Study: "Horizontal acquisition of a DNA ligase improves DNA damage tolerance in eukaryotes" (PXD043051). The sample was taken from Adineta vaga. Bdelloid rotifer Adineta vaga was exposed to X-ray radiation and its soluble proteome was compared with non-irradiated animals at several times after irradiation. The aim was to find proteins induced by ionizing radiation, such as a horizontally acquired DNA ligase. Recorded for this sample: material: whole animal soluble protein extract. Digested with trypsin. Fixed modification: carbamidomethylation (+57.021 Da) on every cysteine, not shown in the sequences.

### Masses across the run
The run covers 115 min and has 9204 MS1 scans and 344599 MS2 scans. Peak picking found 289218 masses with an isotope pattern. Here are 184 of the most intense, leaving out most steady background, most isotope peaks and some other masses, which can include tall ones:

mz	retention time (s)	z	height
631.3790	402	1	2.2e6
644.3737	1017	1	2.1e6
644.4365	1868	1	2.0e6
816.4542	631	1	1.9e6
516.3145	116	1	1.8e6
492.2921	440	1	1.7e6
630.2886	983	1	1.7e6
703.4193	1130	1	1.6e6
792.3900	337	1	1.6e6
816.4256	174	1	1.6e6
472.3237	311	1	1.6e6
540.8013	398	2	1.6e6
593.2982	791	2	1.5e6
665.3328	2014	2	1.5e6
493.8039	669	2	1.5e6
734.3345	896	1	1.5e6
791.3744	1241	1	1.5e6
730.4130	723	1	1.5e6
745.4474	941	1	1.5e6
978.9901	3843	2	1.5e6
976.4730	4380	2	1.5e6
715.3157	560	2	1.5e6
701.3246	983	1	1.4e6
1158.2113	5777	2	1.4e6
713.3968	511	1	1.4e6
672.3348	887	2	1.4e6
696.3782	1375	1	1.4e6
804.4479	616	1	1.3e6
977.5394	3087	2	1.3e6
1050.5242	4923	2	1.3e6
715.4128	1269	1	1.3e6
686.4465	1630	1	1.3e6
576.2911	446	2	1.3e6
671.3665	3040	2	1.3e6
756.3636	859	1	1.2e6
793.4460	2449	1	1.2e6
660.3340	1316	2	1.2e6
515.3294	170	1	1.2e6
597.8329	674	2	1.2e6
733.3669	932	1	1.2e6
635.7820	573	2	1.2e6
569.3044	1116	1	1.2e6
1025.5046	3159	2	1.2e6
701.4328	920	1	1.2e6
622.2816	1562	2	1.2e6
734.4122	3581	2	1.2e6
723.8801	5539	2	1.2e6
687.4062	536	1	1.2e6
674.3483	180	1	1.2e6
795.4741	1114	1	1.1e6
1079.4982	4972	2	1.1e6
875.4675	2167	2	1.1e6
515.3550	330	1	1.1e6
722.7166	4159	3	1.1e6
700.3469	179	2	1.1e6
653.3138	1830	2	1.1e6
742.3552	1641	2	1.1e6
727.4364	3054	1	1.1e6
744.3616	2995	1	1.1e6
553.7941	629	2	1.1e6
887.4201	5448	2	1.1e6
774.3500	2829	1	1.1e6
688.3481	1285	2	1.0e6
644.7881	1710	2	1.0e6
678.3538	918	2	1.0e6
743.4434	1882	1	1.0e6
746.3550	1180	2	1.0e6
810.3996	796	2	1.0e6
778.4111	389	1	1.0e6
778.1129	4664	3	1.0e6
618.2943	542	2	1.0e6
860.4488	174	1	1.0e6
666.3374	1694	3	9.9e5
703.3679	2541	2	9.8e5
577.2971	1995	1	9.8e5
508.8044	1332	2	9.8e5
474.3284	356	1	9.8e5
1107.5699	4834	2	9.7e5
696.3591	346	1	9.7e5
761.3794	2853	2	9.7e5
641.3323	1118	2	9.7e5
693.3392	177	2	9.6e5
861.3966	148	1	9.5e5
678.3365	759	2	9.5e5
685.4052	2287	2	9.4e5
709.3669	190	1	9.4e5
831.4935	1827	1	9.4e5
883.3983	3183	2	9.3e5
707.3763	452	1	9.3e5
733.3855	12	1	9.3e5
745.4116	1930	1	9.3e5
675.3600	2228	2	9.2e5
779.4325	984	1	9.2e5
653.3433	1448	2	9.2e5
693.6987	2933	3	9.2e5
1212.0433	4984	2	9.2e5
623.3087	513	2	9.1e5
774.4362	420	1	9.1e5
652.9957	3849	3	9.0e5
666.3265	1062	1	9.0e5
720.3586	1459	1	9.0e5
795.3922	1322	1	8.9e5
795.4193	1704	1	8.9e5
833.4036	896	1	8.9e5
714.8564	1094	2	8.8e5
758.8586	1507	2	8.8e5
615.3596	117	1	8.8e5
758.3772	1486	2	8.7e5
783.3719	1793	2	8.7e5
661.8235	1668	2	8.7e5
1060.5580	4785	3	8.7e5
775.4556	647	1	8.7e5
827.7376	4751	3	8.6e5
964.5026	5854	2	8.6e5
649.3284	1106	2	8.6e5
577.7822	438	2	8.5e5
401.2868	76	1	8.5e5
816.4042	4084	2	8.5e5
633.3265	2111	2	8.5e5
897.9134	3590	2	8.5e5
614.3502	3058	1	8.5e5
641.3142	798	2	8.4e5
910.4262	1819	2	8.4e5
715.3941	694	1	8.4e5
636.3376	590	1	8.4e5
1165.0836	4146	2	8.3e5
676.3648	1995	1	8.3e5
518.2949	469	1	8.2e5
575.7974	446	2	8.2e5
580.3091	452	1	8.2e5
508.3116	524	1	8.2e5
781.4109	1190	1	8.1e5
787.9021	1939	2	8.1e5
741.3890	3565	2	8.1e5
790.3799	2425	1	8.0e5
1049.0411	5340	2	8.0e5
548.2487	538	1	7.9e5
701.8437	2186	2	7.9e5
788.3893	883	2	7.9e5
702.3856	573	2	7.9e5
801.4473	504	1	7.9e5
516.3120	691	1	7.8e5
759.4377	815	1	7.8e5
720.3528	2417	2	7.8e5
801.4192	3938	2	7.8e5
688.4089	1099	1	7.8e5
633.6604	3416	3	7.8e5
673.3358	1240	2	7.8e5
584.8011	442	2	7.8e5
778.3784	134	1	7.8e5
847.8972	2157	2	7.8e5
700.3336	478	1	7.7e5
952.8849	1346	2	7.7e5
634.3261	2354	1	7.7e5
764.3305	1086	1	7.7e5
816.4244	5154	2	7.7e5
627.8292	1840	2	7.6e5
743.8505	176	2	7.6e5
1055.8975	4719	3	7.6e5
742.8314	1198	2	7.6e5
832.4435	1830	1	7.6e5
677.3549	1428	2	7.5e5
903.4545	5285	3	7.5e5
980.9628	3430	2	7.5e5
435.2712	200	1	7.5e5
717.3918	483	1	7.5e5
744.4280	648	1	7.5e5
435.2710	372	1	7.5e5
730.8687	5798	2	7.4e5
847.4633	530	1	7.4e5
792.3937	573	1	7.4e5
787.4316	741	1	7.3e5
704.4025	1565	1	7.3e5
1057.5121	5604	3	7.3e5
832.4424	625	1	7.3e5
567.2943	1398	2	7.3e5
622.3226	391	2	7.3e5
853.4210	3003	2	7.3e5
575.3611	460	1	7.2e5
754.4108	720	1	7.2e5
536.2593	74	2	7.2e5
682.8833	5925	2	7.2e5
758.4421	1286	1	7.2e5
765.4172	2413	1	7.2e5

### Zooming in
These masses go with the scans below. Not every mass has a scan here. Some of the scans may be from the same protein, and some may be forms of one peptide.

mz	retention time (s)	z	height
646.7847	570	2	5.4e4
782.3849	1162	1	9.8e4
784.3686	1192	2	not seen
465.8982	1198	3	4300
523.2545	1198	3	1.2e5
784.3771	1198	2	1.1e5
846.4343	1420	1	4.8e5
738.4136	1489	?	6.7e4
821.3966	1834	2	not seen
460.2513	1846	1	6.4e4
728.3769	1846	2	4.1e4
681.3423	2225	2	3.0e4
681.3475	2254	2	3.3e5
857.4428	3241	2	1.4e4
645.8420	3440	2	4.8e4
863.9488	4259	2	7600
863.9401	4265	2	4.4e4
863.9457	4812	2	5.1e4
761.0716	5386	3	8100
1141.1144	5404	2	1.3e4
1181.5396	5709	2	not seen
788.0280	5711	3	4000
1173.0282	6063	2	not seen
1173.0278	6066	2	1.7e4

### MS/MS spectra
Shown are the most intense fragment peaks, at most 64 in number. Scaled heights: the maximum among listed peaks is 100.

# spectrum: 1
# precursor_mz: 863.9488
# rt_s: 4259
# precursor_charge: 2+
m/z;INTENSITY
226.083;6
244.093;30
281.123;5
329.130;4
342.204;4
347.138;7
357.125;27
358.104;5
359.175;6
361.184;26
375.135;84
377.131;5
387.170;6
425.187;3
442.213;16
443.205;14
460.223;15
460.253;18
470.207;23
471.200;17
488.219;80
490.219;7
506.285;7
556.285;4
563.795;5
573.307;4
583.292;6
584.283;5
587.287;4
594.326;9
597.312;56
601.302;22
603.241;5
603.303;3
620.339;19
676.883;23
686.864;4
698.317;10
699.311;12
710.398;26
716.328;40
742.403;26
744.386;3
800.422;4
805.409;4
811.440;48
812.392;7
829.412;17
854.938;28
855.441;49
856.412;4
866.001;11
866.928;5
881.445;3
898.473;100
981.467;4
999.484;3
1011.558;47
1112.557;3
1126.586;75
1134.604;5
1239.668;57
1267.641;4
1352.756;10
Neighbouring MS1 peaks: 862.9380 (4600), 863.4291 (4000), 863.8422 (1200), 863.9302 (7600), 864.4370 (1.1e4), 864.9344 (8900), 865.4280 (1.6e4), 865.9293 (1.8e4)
Sequence: no peptide assigned

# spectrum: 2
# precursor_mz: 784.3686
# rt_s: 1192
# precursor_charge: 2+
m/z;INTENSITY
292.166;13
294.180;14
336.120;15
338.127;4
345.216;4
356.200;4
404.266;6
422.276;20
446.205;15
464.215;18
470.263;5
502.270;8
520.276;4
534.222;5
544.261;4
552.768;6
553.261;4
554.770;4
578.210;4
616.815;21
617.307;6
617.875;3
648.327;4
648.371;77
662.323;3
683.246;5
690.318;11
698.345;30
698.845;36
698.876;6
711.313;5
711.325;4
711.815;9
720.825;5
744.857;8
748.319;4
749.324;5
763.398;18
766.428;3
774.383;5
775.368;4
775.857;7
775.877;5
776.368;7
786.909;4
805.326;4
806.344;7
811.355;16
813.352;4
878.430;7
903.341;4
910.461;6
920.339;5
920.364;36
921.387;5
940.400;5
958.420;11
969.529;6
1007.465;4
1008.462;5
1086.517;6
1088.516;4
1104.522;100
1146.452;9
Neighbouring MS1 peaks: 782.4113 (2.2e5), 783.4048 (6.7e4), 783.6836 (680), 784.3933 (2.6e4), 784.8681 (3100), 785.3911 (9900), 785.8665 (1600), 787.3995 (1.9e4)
Sequence: GDYKPEDDPEKFK, firm, 99%
Source protein: a variant or close relative of Phosphatidylinositol transfer protein N-terminal domain-containing protein (JYZ213_LOCUS36077, A0A815ITM7, Adineta steineri)
Identified fragments: 1104.52 is y9, 648.37 is y5, 920.36 is b8, 698.85 is y11++ M+1, 698.35 is y11++, 616.82 is y10++, 422.28 is y3, 763.40 is y6, 464.22 is b4, 336.12 is b3, 446.21 is b4-H2O, 294.18 is y2, 292.17 is int(YK), 690.32 is b6, 1146.45 is b10, 502.27 is int(PEKF), 878.43 is y7, 775.86 is precursor-NH3++, 1086.52 is y9-H2O, 552.77 is y9++, 404.27 is y3-H2O, 775.88 is precursor-H2O++ M+1, 711.31 is b12++, 1007.47 is y8, 775.37 is precursor-H2O++, 903.34 is b8-NH3, 805.33 is b7, 544.26 is y9-NH3++

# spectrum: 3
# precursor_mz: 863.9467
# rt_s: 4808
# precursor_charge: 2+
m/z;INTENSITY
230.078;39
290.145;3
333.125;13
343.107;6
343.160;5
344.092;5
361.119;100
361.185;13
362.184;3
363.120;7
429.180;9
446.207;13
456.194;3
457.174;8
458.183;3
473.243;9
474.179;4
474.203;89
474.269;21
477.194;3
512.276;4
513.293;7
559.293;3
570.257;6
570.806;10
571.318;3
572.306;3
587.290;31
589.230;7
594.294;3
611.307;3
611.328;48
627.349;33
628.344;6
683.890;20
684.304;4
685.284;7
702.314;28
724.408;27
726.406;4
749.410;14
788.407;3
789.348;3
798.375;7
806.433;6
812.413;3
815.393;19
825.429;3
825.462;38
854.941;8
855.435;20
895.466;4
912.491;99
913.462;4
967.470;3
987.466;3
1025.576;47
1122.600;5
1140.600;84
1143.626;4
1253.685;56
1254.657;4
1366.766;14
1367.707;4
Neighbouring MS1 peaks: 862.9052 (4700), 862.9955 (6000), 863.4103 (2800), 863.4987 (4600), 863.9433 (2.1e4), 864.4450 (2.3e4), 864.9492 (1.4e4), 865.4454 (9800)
Sequence: DNMIIDISTLHLADR, firm, 99%
Source protein: Phosphatidylinositol transfer protein N-terminal domain-containing protein (JYZ213_LOCUS36077, A0A815ITM7, Adineta steineri)
Identified fragments: 361.12 is b3, 912.49 is y8, 474.20 is b4, 1140.60 is y10, 1253.69 is y11, 611.33 is y5, 1025.58 is y9, 230.08 is b2, 825.46 is y7, 627.35 is y11++, 587.29 is b5, 702.31 is b6, 724.41 is y6, 474.27 is y4, 683.89 is y12++, 855.44 is precursor-NH3++, 815.39 is b7, 1366.77 is y12, 749.41 is y13++, 333.13 is a3, 361.19 is y3, 446.21 is a4, 570.81 is y10++, 473.24 is int(MIID), 854.94 is precursor-H2O++, 457.17 is b4-NH3, 685.28 is b6-NH3, 513.29 is y9++, 798.38 is b7-NH3, 570.26 is b5-NH3, 343.11 is b3-H2O, 806.43 is y14++, 1122.60 is y10-H2O, 344.09 is b3-NH3, 684.30 is b6-H2O, 895.47 is y8-NH3, 594.29 is y5-NH3, 559.29 is a5, 456.19 is b4-H2O, 290.15 is y2

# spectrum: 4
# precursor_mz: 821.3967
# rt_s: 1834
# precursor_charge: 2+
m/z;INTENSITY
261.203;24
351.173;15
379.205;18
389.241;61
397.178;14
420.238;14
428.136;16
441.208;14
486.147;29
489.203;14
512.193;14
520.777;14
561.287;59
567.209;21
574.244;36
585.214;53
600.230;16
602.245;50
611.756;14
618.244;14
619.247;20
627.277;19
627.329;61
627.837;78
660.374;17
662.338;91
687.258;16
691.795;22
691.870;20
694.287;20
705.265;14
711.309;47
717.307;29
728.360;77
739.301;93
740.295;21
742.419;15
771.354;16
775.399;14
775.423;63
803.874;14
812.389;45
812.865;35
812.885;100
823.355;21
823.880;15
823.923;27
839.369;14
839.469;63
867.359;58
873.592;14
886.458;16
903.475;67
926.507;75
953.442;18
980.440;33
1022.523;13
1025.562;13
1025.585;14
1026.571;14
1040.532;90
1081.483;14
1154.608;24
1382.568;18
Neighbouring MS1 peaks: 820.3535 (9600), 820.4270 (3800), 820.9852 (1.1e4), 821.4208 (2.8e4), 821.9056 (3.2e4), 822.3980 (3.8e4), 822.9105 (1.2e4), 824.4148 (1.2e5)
Sequence: GESDNVHQLTGDELK, firm, 99%
Source protein: Phosphatidylinositol transfer protein N-terminal domain-containing protein (JYZ213_LOCUS36077, A0A815ITM7, Adineta steineri)
Identified fragments: 812.89 is precursor-NH3++, 739.30 is b7, 662.34 is y6, 1040.53 is y9, 627.84 is y11++ M+1, 728.36 is y13++, 903.48 is y8, 775.42 is y7, 627.33 is y11++, 389.24 is y3, 561.29 is y5, 867.36 is b8, 585.21 is b6-NH3, 602.25 is b6, 711.31 is a7, 812.39 is precursor-H2O++, 574.24 is a6, 980.44 is b9, 486.15 is b5-NH3, 691.80 is b13++, 627.28 is b12++, 379.21 is y7-H2O++, 1382.57 is b13, 886.46 is y8-NH3, 520.78 is y9++, 1081.48 is b10, 839.37 is a8, 1022.52 is y9-H2O

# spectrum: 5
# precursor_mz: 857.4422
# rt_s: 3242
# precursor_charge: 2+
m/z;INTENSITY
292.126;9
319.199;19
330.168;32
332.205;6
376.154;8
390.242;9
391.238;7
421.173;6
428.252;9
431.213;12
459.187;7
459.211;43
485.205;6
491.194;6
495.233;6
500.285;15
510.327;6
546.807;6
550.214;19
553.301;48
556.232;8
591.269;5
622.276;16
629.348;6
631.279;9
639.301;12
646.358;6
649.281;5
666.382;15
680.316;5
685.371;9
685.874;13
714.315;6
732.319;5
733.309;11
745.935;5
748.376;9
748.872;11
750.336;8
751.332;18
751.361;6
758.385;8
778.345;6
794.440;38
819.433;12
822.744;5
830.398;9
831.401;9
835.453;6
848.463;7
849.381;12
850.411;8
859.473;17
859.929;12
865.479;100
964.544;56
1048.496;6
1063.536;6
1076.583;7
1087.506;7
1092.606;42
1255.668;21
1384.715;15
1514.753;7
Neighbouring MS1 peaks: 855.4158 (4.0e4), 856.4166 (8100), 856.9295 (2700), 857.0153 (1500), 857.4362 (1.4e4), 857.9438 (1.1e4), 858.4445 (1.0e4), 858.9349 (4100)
Sequence: TVEEYQVAQLYATAK, firm, 99%
Source protein: Phosphatidylinositol transfer protein N-terminal domain-containing protein (JYZ213_LOCUS36077, A0A815ITM7, Adineta steineri)
Identified fragments: 865.48 is y8, 964.54 is y9, 553.30 is y5, 459.21 is b4, 1092.61 is y10, 794.44 is y7, 330.17 is b3, 1255.67 is y11, 550.21 is int(EEYQ), 319.20 is y3, 622.28 is b5, 1384.72 is y12, 666.38 is y6, 431.21 is a4, 748.87 is y13-NH3++, 733.31 is b6-NH3, 831.40 is b7-H2O, 748.38 is y13-H2O++, 390.24 is y4, 750.34 is b6, 848.46 is y8-NH3, 421.17 is int(EYQ), 546.81 is y10++, 1048.50 is b9, 732.32 is b6-H2O

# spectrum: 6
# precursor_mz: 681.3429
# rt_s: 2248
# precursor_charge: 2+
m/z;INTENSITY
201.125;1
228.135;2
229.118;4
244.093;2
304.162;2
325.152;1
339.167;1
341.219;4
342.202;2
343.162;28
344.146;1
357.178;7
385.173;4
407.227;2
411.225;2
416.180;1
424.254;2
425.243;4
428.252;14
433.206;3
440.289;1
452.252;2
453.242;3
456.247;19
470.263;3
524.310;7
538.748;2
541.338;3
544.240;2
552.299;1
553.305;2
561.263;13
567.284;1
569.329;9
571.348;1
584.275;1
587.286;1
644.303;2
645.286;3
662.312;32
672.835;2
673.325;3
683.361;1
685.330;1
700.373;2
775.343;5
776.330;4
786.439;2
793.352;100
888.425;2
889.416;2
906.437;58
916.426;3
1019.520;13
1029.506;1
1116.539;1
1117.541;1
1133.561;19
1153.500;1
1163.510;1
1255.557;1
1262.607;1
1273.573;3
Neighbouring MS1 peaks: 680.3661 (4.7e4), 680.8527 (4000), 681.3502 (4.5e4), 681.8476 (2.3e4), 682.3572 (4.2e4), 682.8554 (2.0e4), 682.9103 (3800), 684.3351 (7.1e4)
Sequence: VENLIMTQEER, firm, 99%
Source protein: Phosphatidylinositol transfer protein N-terminal domain-containing protein (JYZ213_LOCUS36077, A0A815ITM7, Adineta steineri)
Identified fragments: 793.35 is y6, 906.44 is y7, 662.31 is y5, 343.16 is b3, 456.25 is b4, 1133.56 is y9, 428.25 is a4, 561.26 is y4, 1019.52 is y8, 569.33 is b5, 357.18 is int(ENL), 775.34 is y6-H2O, 229.12 is b2, 341.22 is int(NLI), 776.33 is y6-NH3, 541.34 is a5, 470.26 is int(ENLI), 433.21 is y3, 645.29 is y5-NH3, 672.84 is precursor-NH3++, 304.16 is y2, 889.42 is y7-NH3, 244.09 is int(EN), 544.24 is y4-NH3, 700.37 is b6, 228.14 is int(NL), 644.30 is y5-H2O, 888.43 is y7-H2O, 325.15 is b3-H2O, 1117.54 is y9-NH3 M+1, 1116.54 is y9-NH3, 1262.61 is y10, 552.30 is b5-NH3, 416.18 is y3-NH3, 567.28 is y9++, 201.13 is a2, 339.17 is int(ENL-H2O)

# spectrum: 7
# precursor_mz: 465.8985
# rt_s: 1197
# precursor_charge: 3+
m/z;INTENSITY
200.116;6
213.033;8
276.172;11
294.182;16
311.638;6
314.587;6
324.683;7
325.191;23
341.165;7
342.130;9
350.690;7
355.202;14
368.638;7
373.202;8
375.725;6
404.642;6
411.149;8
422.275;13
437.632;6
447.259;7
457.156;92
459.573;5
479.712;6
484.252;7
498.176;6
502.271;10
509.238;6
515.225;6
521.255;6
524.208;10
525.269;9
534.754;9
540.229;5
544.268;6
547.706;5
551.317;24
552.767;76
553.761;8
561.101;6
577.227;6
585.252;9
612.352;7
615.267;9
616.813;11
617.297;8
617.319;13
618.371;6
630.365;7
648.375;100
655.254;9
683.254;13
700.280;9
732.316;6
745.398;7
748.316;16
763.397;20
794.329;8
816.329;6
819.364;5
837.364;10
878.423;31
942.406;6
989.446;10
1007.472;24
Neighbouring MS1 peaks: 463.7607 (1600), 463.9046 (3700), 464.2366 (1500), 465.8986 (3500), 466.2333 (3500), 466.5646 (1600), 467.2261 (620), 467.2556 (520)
Against scan 2, this peptide measures about 172.05 Da lighter. Recurring here: that scan's y2, y3, y5, y6, y7, y8, y9++ and y10++. Shifted by that mass: scan 2's b8 to 748.32 (b6 here).
Sequence: YKPEDDPEKFK, firm, 99%
Source protein: a variant or close relative of Phosphatidylinositol transfer protein N-terminal domain-containing protein (JYZ213_LOCUS36077, A0A815ITM7, Adineta steineri)
Identified fragments: 648.38 is y5, 457.16 is int(PEDD), 552.77 is y9++, 878.42 is y7, 1007.47 is y8, 551.32 is y4, 763.40 is y6, 294.18 is y2, 748.32 is b6, 683.25 is int(PEDDPE), 422.28 is y3, 617.32 is y10++ M+1, 616.81 is y10++, 276.17 is y2-H2O, 502.27 is int(PEKF), 989.45 is y8-H2O, 615.27 is b5-H2O, 342.13 is int(PED), 373.20 is y6-H2O++, 324.68 is y5++, 630.37 is y5-H2O, 745.40 is y6-H2O

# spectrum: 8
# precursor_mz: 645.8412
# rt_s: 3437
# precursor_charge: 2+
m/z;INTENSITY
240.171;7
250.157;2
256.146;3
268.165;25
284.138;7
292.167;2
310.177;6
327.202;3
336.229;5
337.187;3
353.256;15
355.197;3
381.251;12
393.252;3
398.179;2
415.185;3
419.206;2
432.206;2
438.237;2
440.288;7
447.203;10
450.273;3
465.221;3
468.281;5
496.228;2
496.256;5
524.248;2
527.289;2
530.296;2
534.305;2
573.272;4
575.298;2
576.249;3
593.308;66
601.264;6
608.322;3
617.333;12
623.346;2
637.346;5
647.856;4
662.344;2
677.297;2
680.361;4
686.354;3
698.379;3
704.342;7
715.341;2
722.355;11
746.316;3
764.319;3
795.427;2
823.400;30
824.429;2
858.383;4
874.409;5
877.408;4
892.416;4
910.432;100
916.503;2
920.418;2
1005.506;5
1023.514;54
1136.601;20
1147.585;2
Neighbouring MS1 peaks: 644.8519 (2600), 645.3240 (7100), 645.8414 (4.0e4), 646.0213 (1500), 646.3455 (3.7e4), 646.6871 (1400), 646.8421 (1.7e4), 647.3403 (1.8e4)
Sequence: GPLLSTEPWYK, firm, 99%
Source protein: a variant or close relative of Phosphatidylinositol transfer protein N-terminal domain-containing protein (JYZ213_LOCUS36077, A0A815ITM7, Adineta steineri)
Identified fragments: 910.43 is y7, 593.31 is y4, 1023.51 is y8, 823.40 is y6, 268.17 is b3, 1136.60 is y9, 353.26 is a4, 617.33 is y10++, 381.25 is b4, 722.36 is y5, 447.20 is y7-NH3++, 240.17 is a3, 284.14 is int(PW), 704.34 is y5-H2O, 440.29 is a5, 310.18 is y2, 468.28 is b5, 496.26 is y3, 1005.51 is y8-H2O, 680.36 is b7-H2O, 892.42 is y7-H2O, 608.32 is y10-H2O++, 698.38 is b7, 256.15 is int(PW-CO), 415.19 is int(STEP), 450.27 is b5-H2O, 576.25 is int(EPWY), 250.16 is b3-H2O, 575.30 is y4-H2O, 795.43 is b8, 292.17 is y2-H2O

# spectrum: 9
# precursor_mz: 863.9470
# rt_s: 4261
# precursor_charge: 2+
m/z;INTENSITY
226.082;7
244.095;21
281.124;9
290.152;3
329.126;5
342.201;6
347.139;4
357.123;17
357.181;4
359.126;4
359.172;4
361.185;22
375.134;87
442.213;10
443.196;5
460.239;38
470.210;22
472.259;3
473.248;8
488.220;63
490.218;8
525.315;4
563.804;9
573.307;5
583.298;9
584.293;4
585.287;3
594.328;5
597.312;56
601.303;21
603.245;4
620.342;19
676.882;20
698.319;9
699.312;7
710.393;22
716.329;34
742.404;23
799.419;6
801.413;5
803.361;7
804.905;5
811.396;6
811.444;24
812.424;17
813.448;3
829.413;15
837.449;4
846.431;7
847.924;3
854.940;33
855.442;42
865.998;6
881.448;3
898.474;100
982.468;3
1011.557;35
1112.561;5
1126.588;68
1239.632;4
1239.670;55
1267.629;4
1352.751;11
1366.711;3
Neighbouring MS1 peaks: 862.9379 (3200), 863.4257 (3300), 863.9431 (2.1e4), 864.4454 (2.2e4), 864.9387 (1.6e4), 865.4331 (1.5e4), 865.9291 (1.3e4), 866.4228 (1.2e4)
Sequence: unknown

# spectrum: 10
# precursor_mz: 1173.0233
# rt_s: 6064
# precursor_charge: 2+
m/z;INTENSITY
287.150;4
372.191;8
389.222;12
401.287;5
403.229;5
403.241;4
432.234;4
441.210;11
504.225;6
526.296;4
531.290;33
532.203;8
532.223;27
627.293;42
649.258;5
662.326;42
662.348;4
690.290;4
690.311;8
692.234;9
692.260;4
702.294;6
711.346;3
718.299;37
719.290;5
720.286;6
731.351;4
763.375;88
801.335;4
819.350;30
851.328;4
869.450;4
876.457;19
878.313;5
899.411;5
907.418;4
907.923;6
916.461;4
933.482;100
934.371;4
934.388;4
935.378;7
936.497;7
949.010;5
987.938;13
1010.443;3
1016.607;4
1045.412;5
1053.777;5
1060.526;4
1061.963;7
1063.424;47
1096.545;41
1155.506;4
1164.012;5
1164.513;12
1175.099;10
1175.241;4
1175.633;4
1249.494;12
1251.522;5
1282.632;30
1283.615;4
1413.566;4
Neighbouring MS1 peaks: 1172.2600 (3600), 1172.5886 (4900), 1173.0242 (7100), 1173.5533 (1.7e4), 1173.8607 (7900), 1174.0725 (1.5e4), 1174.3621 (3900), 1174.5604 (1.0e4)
Sequence: [Gln->pyro-Glu]-QLFCWTDEWYGLTMQDIR, firm, 99%
Source protein: Phosphatidylinositol transfer protein N-terminal domain-containing protein (JYZ213_LOCUS36077, A0A815ITM7, Adineta steineri)
Identified fragments: 933.48 is y8, 763.38 is y6, 1063.42 is b8, 662.33 is y5, 1096.55 is y9, 718.30 is b5, 531.29 is y4, 819.35 is b6, 1282.63 is y10, 532.22 is b4, 876.46 is y7, 1164.51 is precursor-NH3++, 1249.49 is b9, 372.19 is b3, 532.20 is int(WTDE), 690.31 is a5, 907.92 is y14++ M+1, 504.23 is a4, 403.23 is y3, 1045.41 is b8-H2O, 1164.01 is precursor-H2O++, 801.34 is b6-H2O, 934.37 is b7, 907.42 is y14++, 916.46 is y8-NH3

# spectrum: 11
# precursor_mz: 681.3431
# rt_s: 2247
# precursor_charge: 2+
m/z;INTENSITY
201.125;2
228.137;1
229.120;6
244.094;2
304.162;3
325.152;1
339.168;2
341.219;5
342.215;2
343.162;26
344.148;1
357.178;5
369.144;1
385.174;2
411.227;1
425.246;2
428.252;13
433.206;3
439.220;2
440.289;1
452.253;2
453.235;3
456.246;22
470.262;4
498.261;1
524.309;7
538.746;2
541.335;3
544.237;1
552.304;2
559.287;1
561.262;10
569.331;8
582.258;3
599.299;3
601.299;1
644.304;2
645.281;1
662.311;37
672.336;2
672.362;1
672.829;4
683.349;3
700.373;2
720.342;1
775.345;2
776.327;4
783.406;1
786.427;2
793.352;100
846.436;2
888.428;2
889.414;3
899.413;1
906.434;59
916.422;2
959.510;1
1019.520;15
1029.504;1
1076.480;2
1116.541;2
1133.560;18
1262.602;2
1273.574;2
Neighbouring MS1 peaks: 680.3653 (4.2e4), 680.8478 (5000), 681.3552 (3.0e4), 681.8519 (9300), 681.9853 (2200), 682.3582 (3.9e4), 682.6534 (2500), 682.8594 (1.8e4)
The same precursor as scan 6 and at about the same time. Recurring here: that scan's y3, y4, y5, y6, y7, y8, y9 and y10.
Sequence: VENLIMTQEER, firm, 99%
Source protein: Phosphatidylinositol transfer protein N-terminal domain-containing protein (JYZ213_LOCUS36077, A0A815ITM7, Adineta steineri)
Identified fragments: 793.35 is y6, 906.43 is y7, 662.31 is y5, 343.16 is b3, 456.25 is b4, 1133.56 is y9, 1019.52 is y8, 428.25 is a4, 561.26 is y4, 569.33 is b5, 229.12 is b2, 341.22 is int(NLI), 357.18 is int(ENL), 470.26 is int(ENLI), 776.33 is y6-NH3, 672.83 is precursor-NH3++, 304.16 is y2, 541.34 is a5, 889.41 is y7-NH3, 683.35 is b6-NH3, 433.21 is y3, 775.35 is y6-H2O, 552.30 is b5-NH3, 1116.54 is y9-NH3, 888.43 is y7-H2O, 439.22 is b4-NH3, 339.17 is int(ENL-H2O), 244.09 is int(EN), 644.30 is y5-H2O, 1262.60 is y10, 700.37 is b6, 201.13 is a2, 672.34 is precursor-H2O++, 783.41 is b7-H2O, 544.24 is y4-NH3, 325.15 is b3-H2O, 645.28 is y5-NH3

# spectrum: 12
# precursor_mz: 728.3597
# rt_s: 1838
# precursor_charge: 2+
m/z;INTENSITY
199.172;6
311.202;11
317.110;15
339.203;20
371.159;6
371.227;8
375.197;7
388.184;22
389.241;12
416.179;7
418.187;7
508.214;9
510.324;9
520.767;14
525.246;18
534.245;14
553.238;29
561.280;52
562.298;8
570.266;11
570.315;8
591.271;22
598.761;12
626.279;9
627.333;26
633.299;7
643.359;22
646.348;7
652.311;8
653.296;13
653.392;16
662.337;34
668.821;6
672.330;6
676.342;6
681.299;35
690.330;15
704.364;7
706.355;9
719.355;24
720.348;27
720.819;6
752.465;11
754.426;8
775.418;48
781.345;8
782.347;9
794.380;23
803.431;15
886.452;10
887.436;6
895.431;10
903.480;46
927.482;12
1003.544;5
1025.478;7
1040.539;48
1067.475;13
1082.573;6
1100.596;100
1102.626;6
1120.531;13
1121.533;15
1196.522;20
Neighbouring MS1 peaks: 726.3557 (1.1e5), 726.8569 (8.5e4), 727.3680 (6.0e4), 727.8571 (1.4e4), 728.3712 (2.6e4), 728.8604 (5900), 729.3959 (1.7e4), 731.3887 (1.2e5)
Against scan 4, the neutral mass is about 186.07 Da lighter. The peaks in common include that scan's y3, y6, y7, y8, y9, y9++ and y11++. Moved by the same mass, divided by the ion's charge: scan 4's b6 to 416.18 (b4 here), b7 to 553.24 (b5 here), b8 to 681.30 (b6 here), b9 to 794.38 (b7 here), b12++ to 534.25 (b10++ here).
Sequence: SDNVHQLTGDELK, firm, 99%
Source protein: Phosphatidylinositol transfer protein N-terminal domain-containing protein (JYZ213_LOCUS36077, A0A815ITM7, Adineta steineri)
Identified fragments: 775.42 is y7, 1040.54 is y9, 903.48 is y8, 681.30 is b6, 662.34 is y6, 553.24 is b5, 627.33 is y11++, 719.36 is precursor-H2O++, 794.38 is b7, 388.18 is a4, 1196.52 is b11, 525.25 is a5, 317.11 is b3, 534.25 is b10++, 520.77 is y9++, 1067.48 is b10, 598.76 is b11++, 389.24 is y3, 886.45 is y8-NH3, 895.43 is b8, 570.32 is y10++, 371.23 is y3-H2O, 416.18 is b4

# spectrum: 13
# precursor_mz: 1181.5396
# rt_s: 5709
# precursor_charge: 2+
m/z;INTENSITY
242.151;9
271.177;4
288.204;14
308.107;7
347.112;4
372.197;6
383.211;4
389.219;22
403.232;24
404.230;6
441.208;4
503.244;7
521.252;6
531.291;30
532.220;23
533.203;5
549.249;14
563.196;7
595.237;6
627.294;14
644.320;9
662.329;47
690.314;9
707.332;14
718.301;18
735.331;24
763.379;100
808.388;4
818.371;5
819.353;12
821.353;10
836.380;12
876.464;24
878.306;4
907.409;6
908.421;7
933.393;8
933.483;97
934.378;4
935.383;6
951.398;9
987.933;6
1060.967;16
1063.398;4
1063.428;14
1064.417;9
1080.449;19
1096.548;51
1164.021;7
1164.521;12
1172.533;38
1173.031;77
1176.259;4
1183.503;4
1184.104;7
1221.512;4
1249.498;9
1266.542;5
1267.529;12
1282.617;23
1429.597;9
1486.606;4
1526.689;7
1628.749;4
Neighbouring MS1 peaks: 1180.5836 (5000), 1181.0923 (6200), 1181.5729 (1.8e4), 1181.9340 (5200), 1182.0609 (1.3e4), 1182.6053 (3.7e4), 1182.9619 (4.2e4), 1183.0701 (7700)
Against scan 10, this peptide measures about 17.03 Da heavier. Shared peaks include scan 10's y4, y5, y6, y7, y8, y9, y10 and y14++. Moved by the same mass: that scan's b3 to 389.22, b4 to 549.25, b5 to 735.33, b6 to 836.38, b7 to 951.40.
Sequence: QLFCWTDEWYGLTMQDIR, firm, 99%
Source protein: Phosphatidylinositol transfer protein N-terminal domain-containing protein (JYZ213_LOCUS36077, A0A815ITM7, Adineta steineri)
Identified fragments: 763.38 is y6, 933.48 is y8, 1173.03 is precursor-NH3++, 1096.55 is y9, 662.33 is y5, 1172.53 is precursor-H2O++, 531.29 is y4, 876.46 is y7, 403.23 is y3, 735.33 is b5, 1282.62 is y10, 532.22 is b4-NH3, 389.22 is b3, 1080.45 is b8, 718.30 is b5-NH3, 1060.97 is y16++, 707.33 is a5, 288.20 is y2, 549.25 is b4, 1063.43 is b8-NH3, 836.38 is b6, 819.35 is b6-NH3, 951.40 is b7, 242.15 is b2, 1429.60 is b10, 644.32 is y5-H2O, 1249.50 is b9-NH3, 933.39 is b7-H2O, 1526.69 is y12, 563.20 is int(CWTD), 308.11 is int(FC), 595.24 is int(FCWT), 372.20 is b3-NH3, 907.41 is y14++, 521.25 is a4, 818.37 is b6-H2O, 1266.54 is b9, 271.18 is y2-NH3, 1486.61 is b11, 934.38 is b7-NH3, 808.39 is a6

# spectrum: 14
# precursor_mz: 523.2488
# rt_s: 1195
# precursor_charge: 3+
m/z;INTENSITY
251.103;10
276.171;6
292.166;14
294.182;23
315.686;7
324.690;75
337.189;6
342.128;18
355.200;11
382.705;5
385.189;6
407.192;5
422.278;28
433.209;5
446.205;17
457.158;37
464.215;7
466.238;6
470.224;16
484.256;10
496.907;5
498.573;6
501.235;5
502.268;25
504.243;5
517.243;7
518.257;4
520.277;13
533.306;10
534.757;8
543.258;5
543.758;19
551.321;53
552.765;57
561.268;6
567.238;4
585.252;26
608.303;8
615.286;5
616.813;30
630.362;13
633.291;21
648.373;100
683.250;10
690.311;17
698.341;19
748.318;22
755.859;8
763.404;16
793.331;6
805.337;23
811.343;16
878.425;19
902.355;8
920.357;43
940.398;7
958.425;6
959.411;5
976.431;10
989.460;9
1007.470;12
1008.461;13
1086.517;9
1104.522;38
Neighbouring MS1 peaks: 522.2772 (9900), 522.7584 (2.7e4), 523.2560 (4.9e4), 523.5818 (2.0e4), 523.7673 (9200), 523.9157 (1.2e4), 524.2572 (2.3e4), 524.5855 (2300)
Same neutral mass as scan 2, in a different charge state and at about the same time. Shared peaks include scan 2's y5, y6, y7, y8, y9, y9++, y10++ and y11++.
Sequence: GDYKPEDDPEKFK, firm, 99%
Source protein: a variant or close relative of Phosphatidylinositol transfer protein N-terminal domain-containing protein (JYZ213_LOCUS36077, A0A815ITM7, Adineta steineri)
Identified fragments: 648.37 is y5, 324.69 is y5++, 552.77 is y9++, 551.32 is y4, 920.36 is b8, 1104.52 is y9, 457.16 is int(PEDD), 616.81 is y10++, 422.28 is y3, 502.27 is int(PEKF), 805.34 is b7, 294.18 is y2, 543.76 is y9-H2O++, 698.34 is y11++, 878.43 is y7, 342.13 is int(PED), 690.31 is b6, 446.21 is b4-H2O, 763.40 is y6, 470.22 is int(KPED), 292.17 is int(YK), 630.36 is y5-H2O, 1007.47 is y8, 355.20 is int(KPE), 683.25 is int(PEDDPE), 533.31 is y4-H2O, 1086.52 is y9-H2O, 989.46 is y8-H2O, 755.86 is y12++, 902.36 is b8-H2O, 608.30 is y10-NH3++, 517.24 is precursor-H2O+++, 464.22 is b4, 315.69 is y5-H2O++, 337.19 is int(KPE-H2O), 561.27 is b5, 276.17 is y2-H2O, 543.26 is b5-H2O, 504.24 is y8++, 407.19 is int(DYK)

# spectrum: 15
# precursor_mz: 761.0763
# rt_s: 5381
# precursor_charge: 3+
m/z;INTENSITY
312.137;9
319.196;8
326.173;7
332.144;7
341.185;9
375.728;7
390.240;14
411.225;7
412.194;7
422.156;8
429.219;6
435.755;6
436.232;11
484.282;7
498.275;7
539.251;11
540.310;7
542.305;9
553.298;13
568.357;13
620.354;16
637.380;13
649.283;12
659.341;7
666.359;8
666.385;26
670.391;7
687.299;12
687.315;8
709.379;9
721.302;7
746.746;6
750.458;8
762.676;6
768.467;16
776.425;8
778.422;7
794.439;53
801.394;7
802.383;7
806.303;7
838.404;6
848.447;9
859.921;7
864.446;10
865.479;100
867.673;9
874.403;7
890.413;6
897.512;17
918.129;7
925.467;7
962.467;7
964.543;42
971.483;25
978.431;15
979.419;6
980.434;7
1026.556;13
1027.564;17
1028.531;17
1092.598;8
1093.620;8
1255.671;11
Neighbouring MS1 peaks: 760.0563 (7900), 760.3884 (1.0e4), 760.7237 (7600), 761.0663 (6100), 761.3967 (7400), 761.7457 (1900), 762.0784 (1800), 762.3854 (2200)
Compared with scan 5, the neutral mass is about 567.34 Da heavier. Shared peaks include that scan's y4, y5, y6, y7, y8, y9, y10 and y11. Shifted by that mass: that scan's b3 to 897.51 (b8 here), b4 to 1026.56 (b9 here).
Sequence: IILPMTVEEYQVAQLYATAK, firm, 99%
Source protein: Phosphatidylinositol transfer protein N-terminal domain-containing protein (JYZ213_LOCUS36077, A0A815ITM7, Adineta steineri)
Identified fragments: 865.48 is y8, 794.44 is y7, 964.54 is y9, 666.39 is y6, 971.48 is y17++, 1027.56 is b9 M+1, 897.51 is b8, 768.47 is b7, 390.24 is y4, 568.36 is b5, 1026.56 is b9, 553.30 is y5, 687.30 is int(PMTVEE), 1255.67 is y11, 848.45 is y8-NH3, 422.16 is int(EEY), 776.43 is y7-H2O, 750.46 is b7-H2O, 319.20 is y3, 1092.60 is y10, 962.47 is y17-H2O++, 429.22 is int(PMTV)

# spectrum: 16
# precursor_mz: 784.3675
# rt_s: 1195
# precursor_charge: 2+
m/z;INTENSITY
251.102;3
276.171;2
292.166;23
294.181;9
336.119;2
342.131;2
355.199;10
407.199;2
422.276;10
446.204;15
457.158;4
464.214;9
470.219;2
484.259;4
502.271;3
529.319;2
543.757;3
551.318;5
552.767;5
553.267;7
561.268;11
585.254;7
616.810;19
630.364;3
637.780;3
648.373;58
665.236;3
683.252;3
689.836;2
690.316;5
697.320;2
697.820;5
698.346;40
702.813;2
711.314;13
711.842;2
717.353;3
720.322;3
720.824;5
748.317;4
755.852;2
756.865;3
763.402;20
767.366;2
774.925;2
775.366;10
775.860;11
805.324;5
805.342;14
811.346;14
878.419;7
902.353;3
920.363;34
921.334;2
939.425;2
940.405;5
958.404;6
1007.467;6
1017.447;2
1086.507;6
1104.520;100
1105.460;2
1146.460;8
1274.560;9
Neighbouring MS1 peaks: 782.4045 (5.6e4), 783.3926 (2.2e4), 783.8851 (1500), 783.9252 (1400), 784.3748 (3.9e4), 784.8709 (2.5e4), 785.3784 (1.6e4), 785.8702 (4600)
The same precursor as scan 2 and at about the same time. Recurring here: that scan's y5, y6, y7, y8, y9, y9++, y10++ and y11++.
Sequence: GDYKPEDDPEKFK, firm, 99%
Source protein: a variant or close relative of Phosphatidylinositol transfer protein N-terminal domain-containing protein (JYZ213_LOCUS36077, A0A815ITM7, Adineta steineri)
Identified fragments: 1104.52 is y9, 648.37 is y5, 698.35 is y11++, 920.36 is b8, 292.17 is int(YK), 763.40 is y6, 616.81 is y10++, 446.20 is b4-H2O, 805.34 is b7, 711.31 is b12++, 561.27 is b5, 775.86 is precursor-NH3++, 355.20 is int(KPE), 422.28 is y3, 775.37 is precursor-H2O++, 1274.56 is b11, 294.18 is y2, 464.21 is b4, 1146.46 is b10, 878.42 is y7, 1007.47 is y8, 1086.51 is y9-H2O, 690.32 is b6, 551.32 is y4, 552.77 is y9++, 457.16 is int(PEDD), 637.78 is b11++, 902.35 is b8-H2O, 683.25 is int(PEDDPE), 630.36 is y5-H2O, 543.76 is y9-H2O++, 755.85 is y12++, 336.12 is b3, 689.84 is y11-NH3++, 276.17 is y2-H2O, 342.13 is int(PED)

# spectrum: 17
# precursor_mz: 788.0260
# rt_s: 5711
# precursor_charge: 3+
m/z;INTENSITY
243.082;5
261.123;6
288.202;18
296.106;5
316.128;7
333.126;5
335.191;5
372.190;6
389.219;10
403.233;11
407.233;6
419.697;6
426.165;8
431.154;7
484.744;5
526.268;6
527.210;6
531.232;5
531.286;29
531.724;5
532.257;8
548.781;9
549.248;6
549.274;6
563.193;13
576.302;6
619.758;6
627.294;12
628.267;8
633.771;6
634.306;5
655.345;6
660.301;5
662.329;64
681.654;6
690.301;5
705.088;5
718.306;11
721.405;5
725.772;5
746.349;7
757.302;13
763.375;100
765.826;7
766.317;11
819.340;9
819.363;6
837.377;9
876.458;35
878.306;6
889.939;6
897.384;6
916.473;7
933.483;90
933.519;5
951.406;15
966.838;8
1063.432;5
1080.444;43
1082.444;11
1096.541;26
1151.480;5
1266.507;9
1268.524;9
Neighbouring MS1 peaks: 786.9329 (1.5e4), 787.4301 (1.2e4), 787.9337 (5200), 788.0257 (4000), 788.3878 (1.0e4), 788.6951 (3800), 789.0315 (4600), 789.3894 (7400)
The same neutral mass as scan 13, in a different charge state and at about the same time. The peaks in common include that scan's y2, y3, y4, y5, y6, y7, y8 and y9.
Sequence: QLFCWTDEWYGLTMQDIR, firm, 99%
Source protein: Phosphatidylinositol transfer protein N-terminal domain-containing protein (JYZ213_LOCUS36077, A0A815ITM7, Adineta steineri)
Identified fragments: 763.38 is y6, 933.48 is y8, 662.33 is y5, 1080.44 is b8, 876.46 is y7, 531.29 is y4, 1096.54 is y9, 288.20 is y2, 951.41 is b7, 563.19 is int(CWTD), 403.23 is y3, 718.31 is b5-NH3, 389.22 is b3, 819.34 is b6-NH3, 548.78 is y9++, 1266.51 is b9, 316.13 is int(EW), 746.35 is y6-NH3, 431.15 is int(DEW), 549.25 is b4, 372.19 is b3-NH3, 531.23 is b4-H2O, 1063.43 is b8-NH3

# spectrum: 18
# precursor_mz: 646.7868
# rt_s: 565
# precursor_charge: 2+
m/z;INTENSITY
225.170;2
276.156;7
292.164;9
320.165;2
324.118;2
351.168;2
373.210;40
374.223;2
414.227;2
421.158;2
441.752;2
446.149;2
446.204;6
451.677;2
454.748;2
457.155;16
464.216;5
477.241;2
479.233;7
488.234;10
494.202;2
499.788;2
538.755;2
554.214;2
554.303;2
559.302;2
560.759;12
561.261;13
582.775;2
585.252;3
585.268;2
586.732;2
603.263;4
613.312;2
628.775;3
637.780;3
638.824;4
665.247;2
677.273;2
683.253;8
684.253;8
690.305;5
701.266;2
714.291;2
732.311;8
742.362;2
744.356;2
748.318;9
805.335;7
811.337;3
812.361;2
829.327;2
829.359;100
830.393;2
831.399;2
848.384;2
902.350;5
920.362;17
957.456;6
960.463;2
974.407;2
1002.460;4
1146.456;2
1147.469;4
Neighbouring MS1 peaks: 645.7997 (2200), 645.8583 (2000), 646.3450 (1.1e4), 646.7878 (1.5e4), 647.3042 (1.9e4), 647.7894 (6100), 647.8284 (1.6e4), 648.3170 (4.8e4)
Relative to scan 16, the neutral mass is about 275.16 Da lighter. Shared peaks include scan 16's b4, b5, b6, b7, b8 and b10. Shifted by that mass: that scan's y4 to 276.16 (y2 here), y5 to 373.21 (y3 here), y6 to 488.23 (y4 here), y7 to 603.26 (y5 here), y8 to 732.31 (y6 here).
Sequence: GDYKPEDDPEK, firm, 99%
Source protein: a variant or close relative of Phosphatidylinositol transfer protein N-terminal domain-containing protein (JYZ213_LOCUS36077, A0A815ITM7, Adineta steineri)
Identified fragments: 829.36 is y7, 373.21 is y3, 920.36 is b8, 457.16 is int(PEDD), 561.26 is b5, 560.76 is y9++, 488.23 is y4, 292.16 is int(YK), 732.31 is y6, 683.25 is int(PEDDPE), 276.16 is y2, 805.34 is b7, 479.23 is y8++, 446.20 is b4-H2O, 957.46 is y8, 464.22 is b4, 902.35 is b8-H2O, 690.31 is b6, 603.26 is y5, 585.25 is y5-H2O, 811.34 is y7-H2O, 637.78 is precursor-H2O++, 1146.46 is b10, 714.29 is y6-H2O, 451.68 is b8-H2O++, 554.21 is int(PEDDP)

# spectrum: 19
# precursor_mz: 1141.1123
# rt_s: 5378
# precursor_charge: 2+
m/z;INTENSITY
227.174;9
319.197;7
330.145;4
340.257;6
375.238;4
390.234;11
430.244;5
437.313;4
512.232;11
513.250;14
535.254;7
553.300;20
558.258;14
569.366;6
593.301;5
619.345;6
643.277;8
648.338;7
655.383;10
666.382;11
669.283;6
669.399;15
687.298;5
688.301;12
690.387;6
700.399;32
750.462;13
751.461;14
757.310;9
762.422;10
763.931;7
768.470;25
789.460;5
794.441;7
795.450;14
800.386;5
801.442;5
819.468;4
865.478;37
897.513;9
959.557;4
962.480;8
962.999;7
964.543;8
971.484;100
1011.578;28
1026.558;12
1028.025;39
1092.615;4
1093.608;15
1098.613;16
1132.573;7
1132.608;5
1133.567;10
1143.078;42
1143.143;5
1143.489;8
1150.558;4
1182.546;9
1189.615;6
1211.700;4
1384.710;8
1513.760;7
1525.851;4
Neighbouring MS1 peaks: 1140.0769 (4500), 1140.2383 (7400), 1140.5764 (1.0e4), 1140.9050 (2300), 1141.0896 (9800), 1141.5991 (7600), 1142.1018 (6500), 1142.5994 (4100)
The same neutral mass as scan 15, at another charge and at about the same time. Shared peaks include scan 15's y4, y5, y6, y7, y8, y9, y10 and y17++.
Sequence: IILPMTVEEYQVAQLYATAK, firm, 99%
Source protein: Phosphatidylinositol transfer protein N-terminal domain-containing protein (JYZ213_LOCUS36077, A0A815ITM7, Adineta steineri)
Identified fragments: 971.48 is y17++, 1028.03 is y18++, 865.48 is y8, 768.47 is b7, 553.30 is y5, 669.40 is b6, 558.26 is int(PMTVE), 750.46 is b7-H2O, 1026.56 is b9, 666.38 is y6, 390.23 is y4, 227.17 is b2, 897.51 is b8, 962.48 is y17-H2O++, 1384.71 is y12, 964.54 is y9, 319.20 is y3, 794.44 is y7, 1513.76 is y13, 340.26 is b3, 1189.62 is b10, 687.30 is int(PMTVEE), 1132.61 is precursor-NH3++, 437.31 is b4, 1092.62 is y10

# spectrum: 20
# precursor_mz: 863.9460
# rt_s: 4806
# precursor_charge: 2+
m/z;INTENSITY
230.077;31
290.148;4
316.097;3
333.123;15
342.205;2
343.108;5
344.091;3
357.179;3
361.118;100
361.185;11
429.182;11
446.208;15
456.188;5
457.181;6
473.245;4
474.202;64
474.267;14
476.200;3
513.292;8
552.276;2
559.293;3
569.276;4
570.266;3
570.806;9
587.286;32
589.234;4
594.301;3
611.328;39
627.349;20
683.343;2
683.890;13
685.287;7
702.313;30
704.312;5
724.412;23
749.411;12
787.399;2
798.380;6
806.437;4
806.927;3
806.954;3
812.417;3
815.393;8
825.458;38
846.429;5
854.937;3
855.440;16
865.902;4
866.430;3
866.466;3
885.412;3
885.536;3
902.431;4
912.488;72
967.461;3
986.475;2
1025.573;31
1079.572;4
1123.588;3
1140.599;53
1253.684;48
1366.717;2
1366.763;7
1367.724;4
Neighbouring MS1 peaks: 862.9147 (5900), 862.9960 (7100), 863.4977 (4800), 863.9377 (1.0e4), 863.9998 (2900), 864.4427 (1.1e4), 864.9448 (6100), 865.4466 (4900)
Same precursor as scan 3 and at about the same time. Shared peaks include scan 3's y10, y10++, y11, y11++, y12, y12++, y13++ and y14++.
Sequence: DNMIIDISTLHLADR, firm, 99%
Source protein: Phosphatidylinositol transfer protein N-terminal domain-containing protein (JYZ213_LOCUS36077, A0A815ITM7, Adineta steineri)
Identified fragments: 361.12 is b3, 912.49 is y8, 474.20 is b4, 1140.60 is y10, 1253.68 is y11, 611.33 is y5, 825.46 is y7, 587.29 is b5, 230.08 is b2, 1025.57 is y9, 702.31 is b6, 724.41 is y6, 627.35 is y11++, 855.44 is precursor-NH3++, 446.21 is a4, 333.12 is a3, 474.27 is y4, 683.89 is y12++, 749.41 is y13++, 361.19 is y3, 570.81 is y10++, 815.39 is b7, 513.29 is y9++, 685.29 is b6-NH3, 1366.76 is y12, 457.18 is b4-NH3, 798.38 is b7-NH3, 343.11 is b3-H2O, 456.19 is b4-H2O, 902.43 is b8, 473.25 is int(MIID), 806.44 is y14++, 1367.72 is b12 M+1, 569.28 is b5-H2O, 290.15 is y2, 854.94 is precursor-H2O++, 885.41 is b8-NH3, 594.30 is y5-NH3, 570.27 is b5-NH3, 344.09 is b3-NH3, 1123.59 is y10-NH3, 559.29 is a5, 787.40 is a7, 1366.72 is b12, 342.21 is int(IID)

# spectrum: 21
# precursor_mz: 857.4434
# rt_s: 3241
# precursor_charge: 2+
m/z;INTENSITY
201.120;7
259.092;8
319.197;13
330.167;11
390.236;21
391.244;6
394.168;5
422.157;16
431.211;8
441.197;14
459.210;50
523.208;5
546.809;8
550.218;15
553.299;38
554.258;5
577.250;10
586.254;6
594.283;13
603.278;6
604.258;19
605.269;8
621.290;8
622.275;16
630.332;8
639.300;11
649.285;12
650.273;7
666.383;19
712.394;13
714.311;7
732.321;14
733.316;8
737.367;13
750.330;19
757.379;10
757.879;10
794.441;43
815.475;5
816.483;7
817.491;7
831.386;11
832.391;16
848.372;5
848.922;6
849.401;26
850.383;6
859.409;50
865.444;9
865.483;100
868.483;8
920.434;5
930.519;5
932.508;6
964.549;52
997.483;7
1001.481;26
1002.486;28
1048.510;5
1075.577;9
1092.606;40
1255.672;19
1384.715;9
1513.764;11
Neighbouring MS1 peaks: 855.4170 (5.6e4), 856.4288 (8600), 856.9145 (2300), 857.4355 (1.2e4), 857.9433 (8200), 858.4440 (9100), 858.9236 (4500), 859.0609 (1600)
The same precursor as scan 5 and at about the same time. Recurring here: that scan's y6, y7, y8, y9, y10, y10++, y11 and y12.
Sequence: TVEEYQVAQLYATAK, firm, 99%
Source protein: Phosphatidylinositol transfer protein N-terminal domain-containing protein (JYZ213_LOCUS36077, A0A815ITM7, Adineta steineri)
Identified fragments: 865.48 is y8, 964.55 is y9, 459.21 is b4, 794.44 is y7, 1092.61 is y10, 553.30 is y5, 849.40 is b7, 390.24 is y4, 1255.67 is y11, 604.26 is b5-H2O, 666.38 is y6, 750.33 is b6, 622.28 is b5, 422.16 is int(EEY), 550.22 is int(EEYQ), 732.32 is b6-H2O, 441.20 is b4-H2O, 319.20 is y3, 1513.76 is y13, 330.17 is b3, 831.39 is b7-H2O, 757.88 is y13++ M+1, 757.38 is y13++, 1384.72 is y12, 1075.58 is y10-NH3, 733.32 is b6-NH3, 546.81 is y10++, 259.09 is int(EE), 201.12 is b2, 848.92 is precursor-NH3++, 920.43 is b8, 1048.51 is b9

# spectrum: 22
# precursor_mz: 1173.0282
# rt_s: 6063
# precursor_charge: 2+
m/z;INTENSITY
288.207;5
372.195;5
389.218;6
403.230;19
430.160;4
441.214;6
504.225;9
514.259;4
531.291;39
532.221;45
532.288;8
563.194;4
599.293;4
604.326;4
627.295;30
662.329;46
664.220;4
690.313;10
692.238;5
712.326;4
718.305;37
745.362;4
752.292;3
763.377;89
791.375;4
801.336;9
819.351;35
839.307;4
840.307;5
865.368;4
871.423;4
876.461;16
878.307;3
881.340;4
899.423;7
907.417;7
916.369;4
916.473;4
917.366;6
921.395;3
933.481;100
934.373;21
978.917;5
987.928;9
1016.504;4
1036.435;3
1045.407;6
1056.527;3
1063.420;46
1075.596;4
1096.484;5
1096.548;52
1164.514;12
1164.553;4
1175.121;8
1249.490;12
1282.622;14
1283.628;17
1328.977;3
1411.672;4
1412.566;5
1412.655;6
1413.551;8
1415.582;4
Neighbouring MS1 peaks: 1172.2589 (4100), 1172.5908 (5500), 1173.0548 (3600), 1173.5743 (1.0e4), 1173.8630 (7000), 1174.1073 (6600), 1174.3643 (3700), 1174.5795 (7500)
Same precursor as scan 10 and at about the same time. Recurring here: scan 10's y4, y5, y6, y7, y8, y9, y10 and y14++.
Sequence: [Gln->pyro-Glu]-QLFCWTDEWYGLTMQDIR, firm, 99%
Source protein: Phosphatidylinositol transfer protein N-terminal domain-containing protein (JYZ213_LOCUS36077, A0A815ITM7, Adineta steineri)
Identified fragments: 933.48 is y8, 763.38 is y6, 1096.55 is y9, 662.33 is y5, 1063.42 is b8, 532.22 is b4, 531.29 is y4, 718.31 is b5, 819.35 is b6, 934.37 is b7, 403.23 is y3, 1283.63 is y10 M+1, 876.46 is y7, 1282.62 is y10, 1249.49 is b9, 1164.51 is precursor-NH3++, 504.23 is a4, 801.34 is b6-H2O, 907.42 is y14++, 1045.41 is b8-H2O, 288.21 is y2, 1412.57 is b10, 978.92 is y15-NH3++, 372.20 is b3, 514.26 is y4-NH3, 1411.67 is y11, 563.19 is int(CWTD), 916.37 is b7-H2O, 745.36 is y6-H2O

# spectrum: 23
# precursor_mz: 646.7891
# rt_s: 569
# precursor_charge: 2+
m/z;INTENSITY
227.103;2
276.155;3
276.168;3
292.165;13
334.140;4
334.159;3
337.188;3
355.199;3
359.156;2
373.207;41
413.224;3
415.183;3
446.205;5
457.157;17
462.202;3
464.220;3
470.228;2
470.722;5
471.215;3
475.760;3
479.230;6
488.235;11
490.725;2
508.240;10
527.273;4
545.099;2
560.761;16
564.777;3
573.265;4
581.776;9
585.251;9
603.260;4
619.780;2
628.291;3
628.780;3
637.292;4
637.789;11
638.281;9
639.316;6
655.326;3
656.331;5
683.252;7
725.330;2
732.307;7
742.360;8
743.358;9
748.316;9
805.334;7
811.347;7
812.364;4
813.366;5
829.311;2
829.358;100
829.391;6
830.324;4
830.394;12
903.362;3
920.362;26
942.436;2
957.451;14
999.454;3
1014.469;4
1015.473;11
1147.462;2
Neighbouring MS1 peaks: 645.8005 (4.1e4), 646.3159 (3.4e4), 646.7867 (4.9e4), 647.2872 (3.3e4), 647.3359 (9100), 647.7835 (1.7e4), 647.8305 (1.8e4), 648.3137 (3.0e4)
Same precursor as scan 18 and at about the same time. Recurring here: scan 18's y3, y4, y5, y6, y7, y8, y8++ and y9++.
Sequence: GDYKPEDDPEK, firm, 99%
Source protein: a variant or close relative of Phosphatidylinositol transfer protein N-terminal domain-containing protein (JYZ213_LOCUS36077, A0A815ITM7, Adineta steineri)
Identified fragments: 829.36 is y7, 373.21 is y3, 920.36 is b8, 457.16 is int(PEDD), 560.76 is y9++, 957.45 is y8, 292.17 is int(YK), 488.24 is y4, 585.25 is y5-H2O, 732.31 is y6, 683.25 is int(PEDDPE), 805.33 is b7, 811.35 is y7-H2O, 479.23 is y8++, 470.72 is y8-NH3++, 446.21 is b4-H2O, 603.26 is y5, 415.18 is y7++, 276.16 is y2, 355.20 is y3-H2O, 227.10 is int(PE), 470.23 is y4-H2O

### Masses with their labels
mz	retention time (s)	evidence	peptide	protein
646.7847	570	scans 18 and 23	GDYKPEDDPEK	a variant or close relative of Phosphatidylinositol transfer protein N-terminal domain-containing protein (A0A815ITM7)
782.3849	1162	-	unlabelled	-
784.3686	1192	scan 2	GDYKPEDDPEKFK	a variant or close relative of Phosphatidylinositol transfer protein N-terminal domain-containing protein (A0A815ITM7)
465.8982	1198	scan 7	YKPEDDPEKFK	a variant or close relative of Phosphatidylinositol transfer protein N-terminal domain-containing protein (A0A815ITM7)
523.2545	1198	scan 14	GDYKPEDDPEKFK	a variant or close relative of Phosphatidylinositol transfer protein N-terminal domain-containing protein (A0A815ITM7)
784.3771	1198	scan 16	GDYKPEDDPEKFK	a variant or close relative of Phosphatidylinositol transfer protein N-terminal domain-containing protein (A0A815ITM7)
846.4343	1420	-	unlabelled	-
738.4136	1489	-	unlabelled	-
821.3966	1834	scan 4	GESDNVHQLTGDELK	Phosphatidylinositol transfer protein N-terminal domain-containing protein (A0A815ITM7)
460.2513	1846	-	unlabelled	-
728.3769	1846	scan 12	SDNVHQLTGDELK	Phosphatidylinositol transfer protein N-terminal domain-containing protein (A0A815ITM7)
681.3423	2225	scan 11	VENLIMTQEER	Phosphatidylinositol transfer protein N-terminal domain-containing protein (A0A815ITM7)
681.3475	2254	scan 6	VENLIMTQEER	Phosphatidylinositol transfer protein N-terminal domain-containing protein (A0A815ITM7)
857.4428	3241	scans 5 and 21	TVEEYQVAQLYATAK	Phosphatidylinositol transfer protein N-terminal domain-containing protein (A0A815ITM7)
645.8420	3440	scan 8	GPLLSTEPWYK	a variant or close relative of Phosphatidylinositol transfer protein N-terminal domain-containing protein (A0A815ITM7)
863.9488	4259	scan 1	unlabelled	-
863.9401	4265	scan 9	unlabelled	-
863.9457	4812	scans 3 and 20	DNMIIDISTLHLADR	Phosphatidylinositol transfer protein N-terminal domain-containing protein (A0A815ITM7)
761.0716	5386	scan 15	IILPMTVEEYQVAQLYATAK	Phosphatidylinositol transfer protein N-terminal domain-containing protein (A0A815ITM7)
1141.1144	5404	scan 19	IILPMTVEEYQVAQLYATAK	Phosphatidylinositol transfer protein N-terminal domain-containing protein (A0A815ITM7)
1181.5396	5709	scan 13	QLFCWTDEWYGLTMQDIR	Phosphatidylinositol transfer protein N-terminal domain-containing protein (A0A815ITM7)
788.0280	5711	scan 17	QLFCWTDEWYGLTMQDIR	Phosphatidylinositol transfer protein N-terminal domain-containing protein (A0A815ITM7)
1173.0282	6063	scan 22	[Gln->pyro-Glu]-QLFCWTDEWYGLTMQDIR	Phosphatidylinositol transfer protein N-terminal domain-containing protein (A0A815ITM7)
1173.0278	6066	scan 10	[Gln->pyro-Glu]-QLFCWTDEWYGLTMQDIR	Phosphatidylinositol transfer protein N-terminal domain-containing protein (A0A815ITM7)

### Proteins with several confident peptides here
- Scans 2, 3, 4, 5, 6, 7, 8, 10, 11, 12, 13, 14, 15, 16, 17, 18, 19, 20, 21, 22 and 23: 11 peptides of Phosphatidylinositol transfer protein N-terminal domain-containing protein (JYZ213_LOCUS36077, A0A815ITM7, Adineta steineri) or of its close relatives.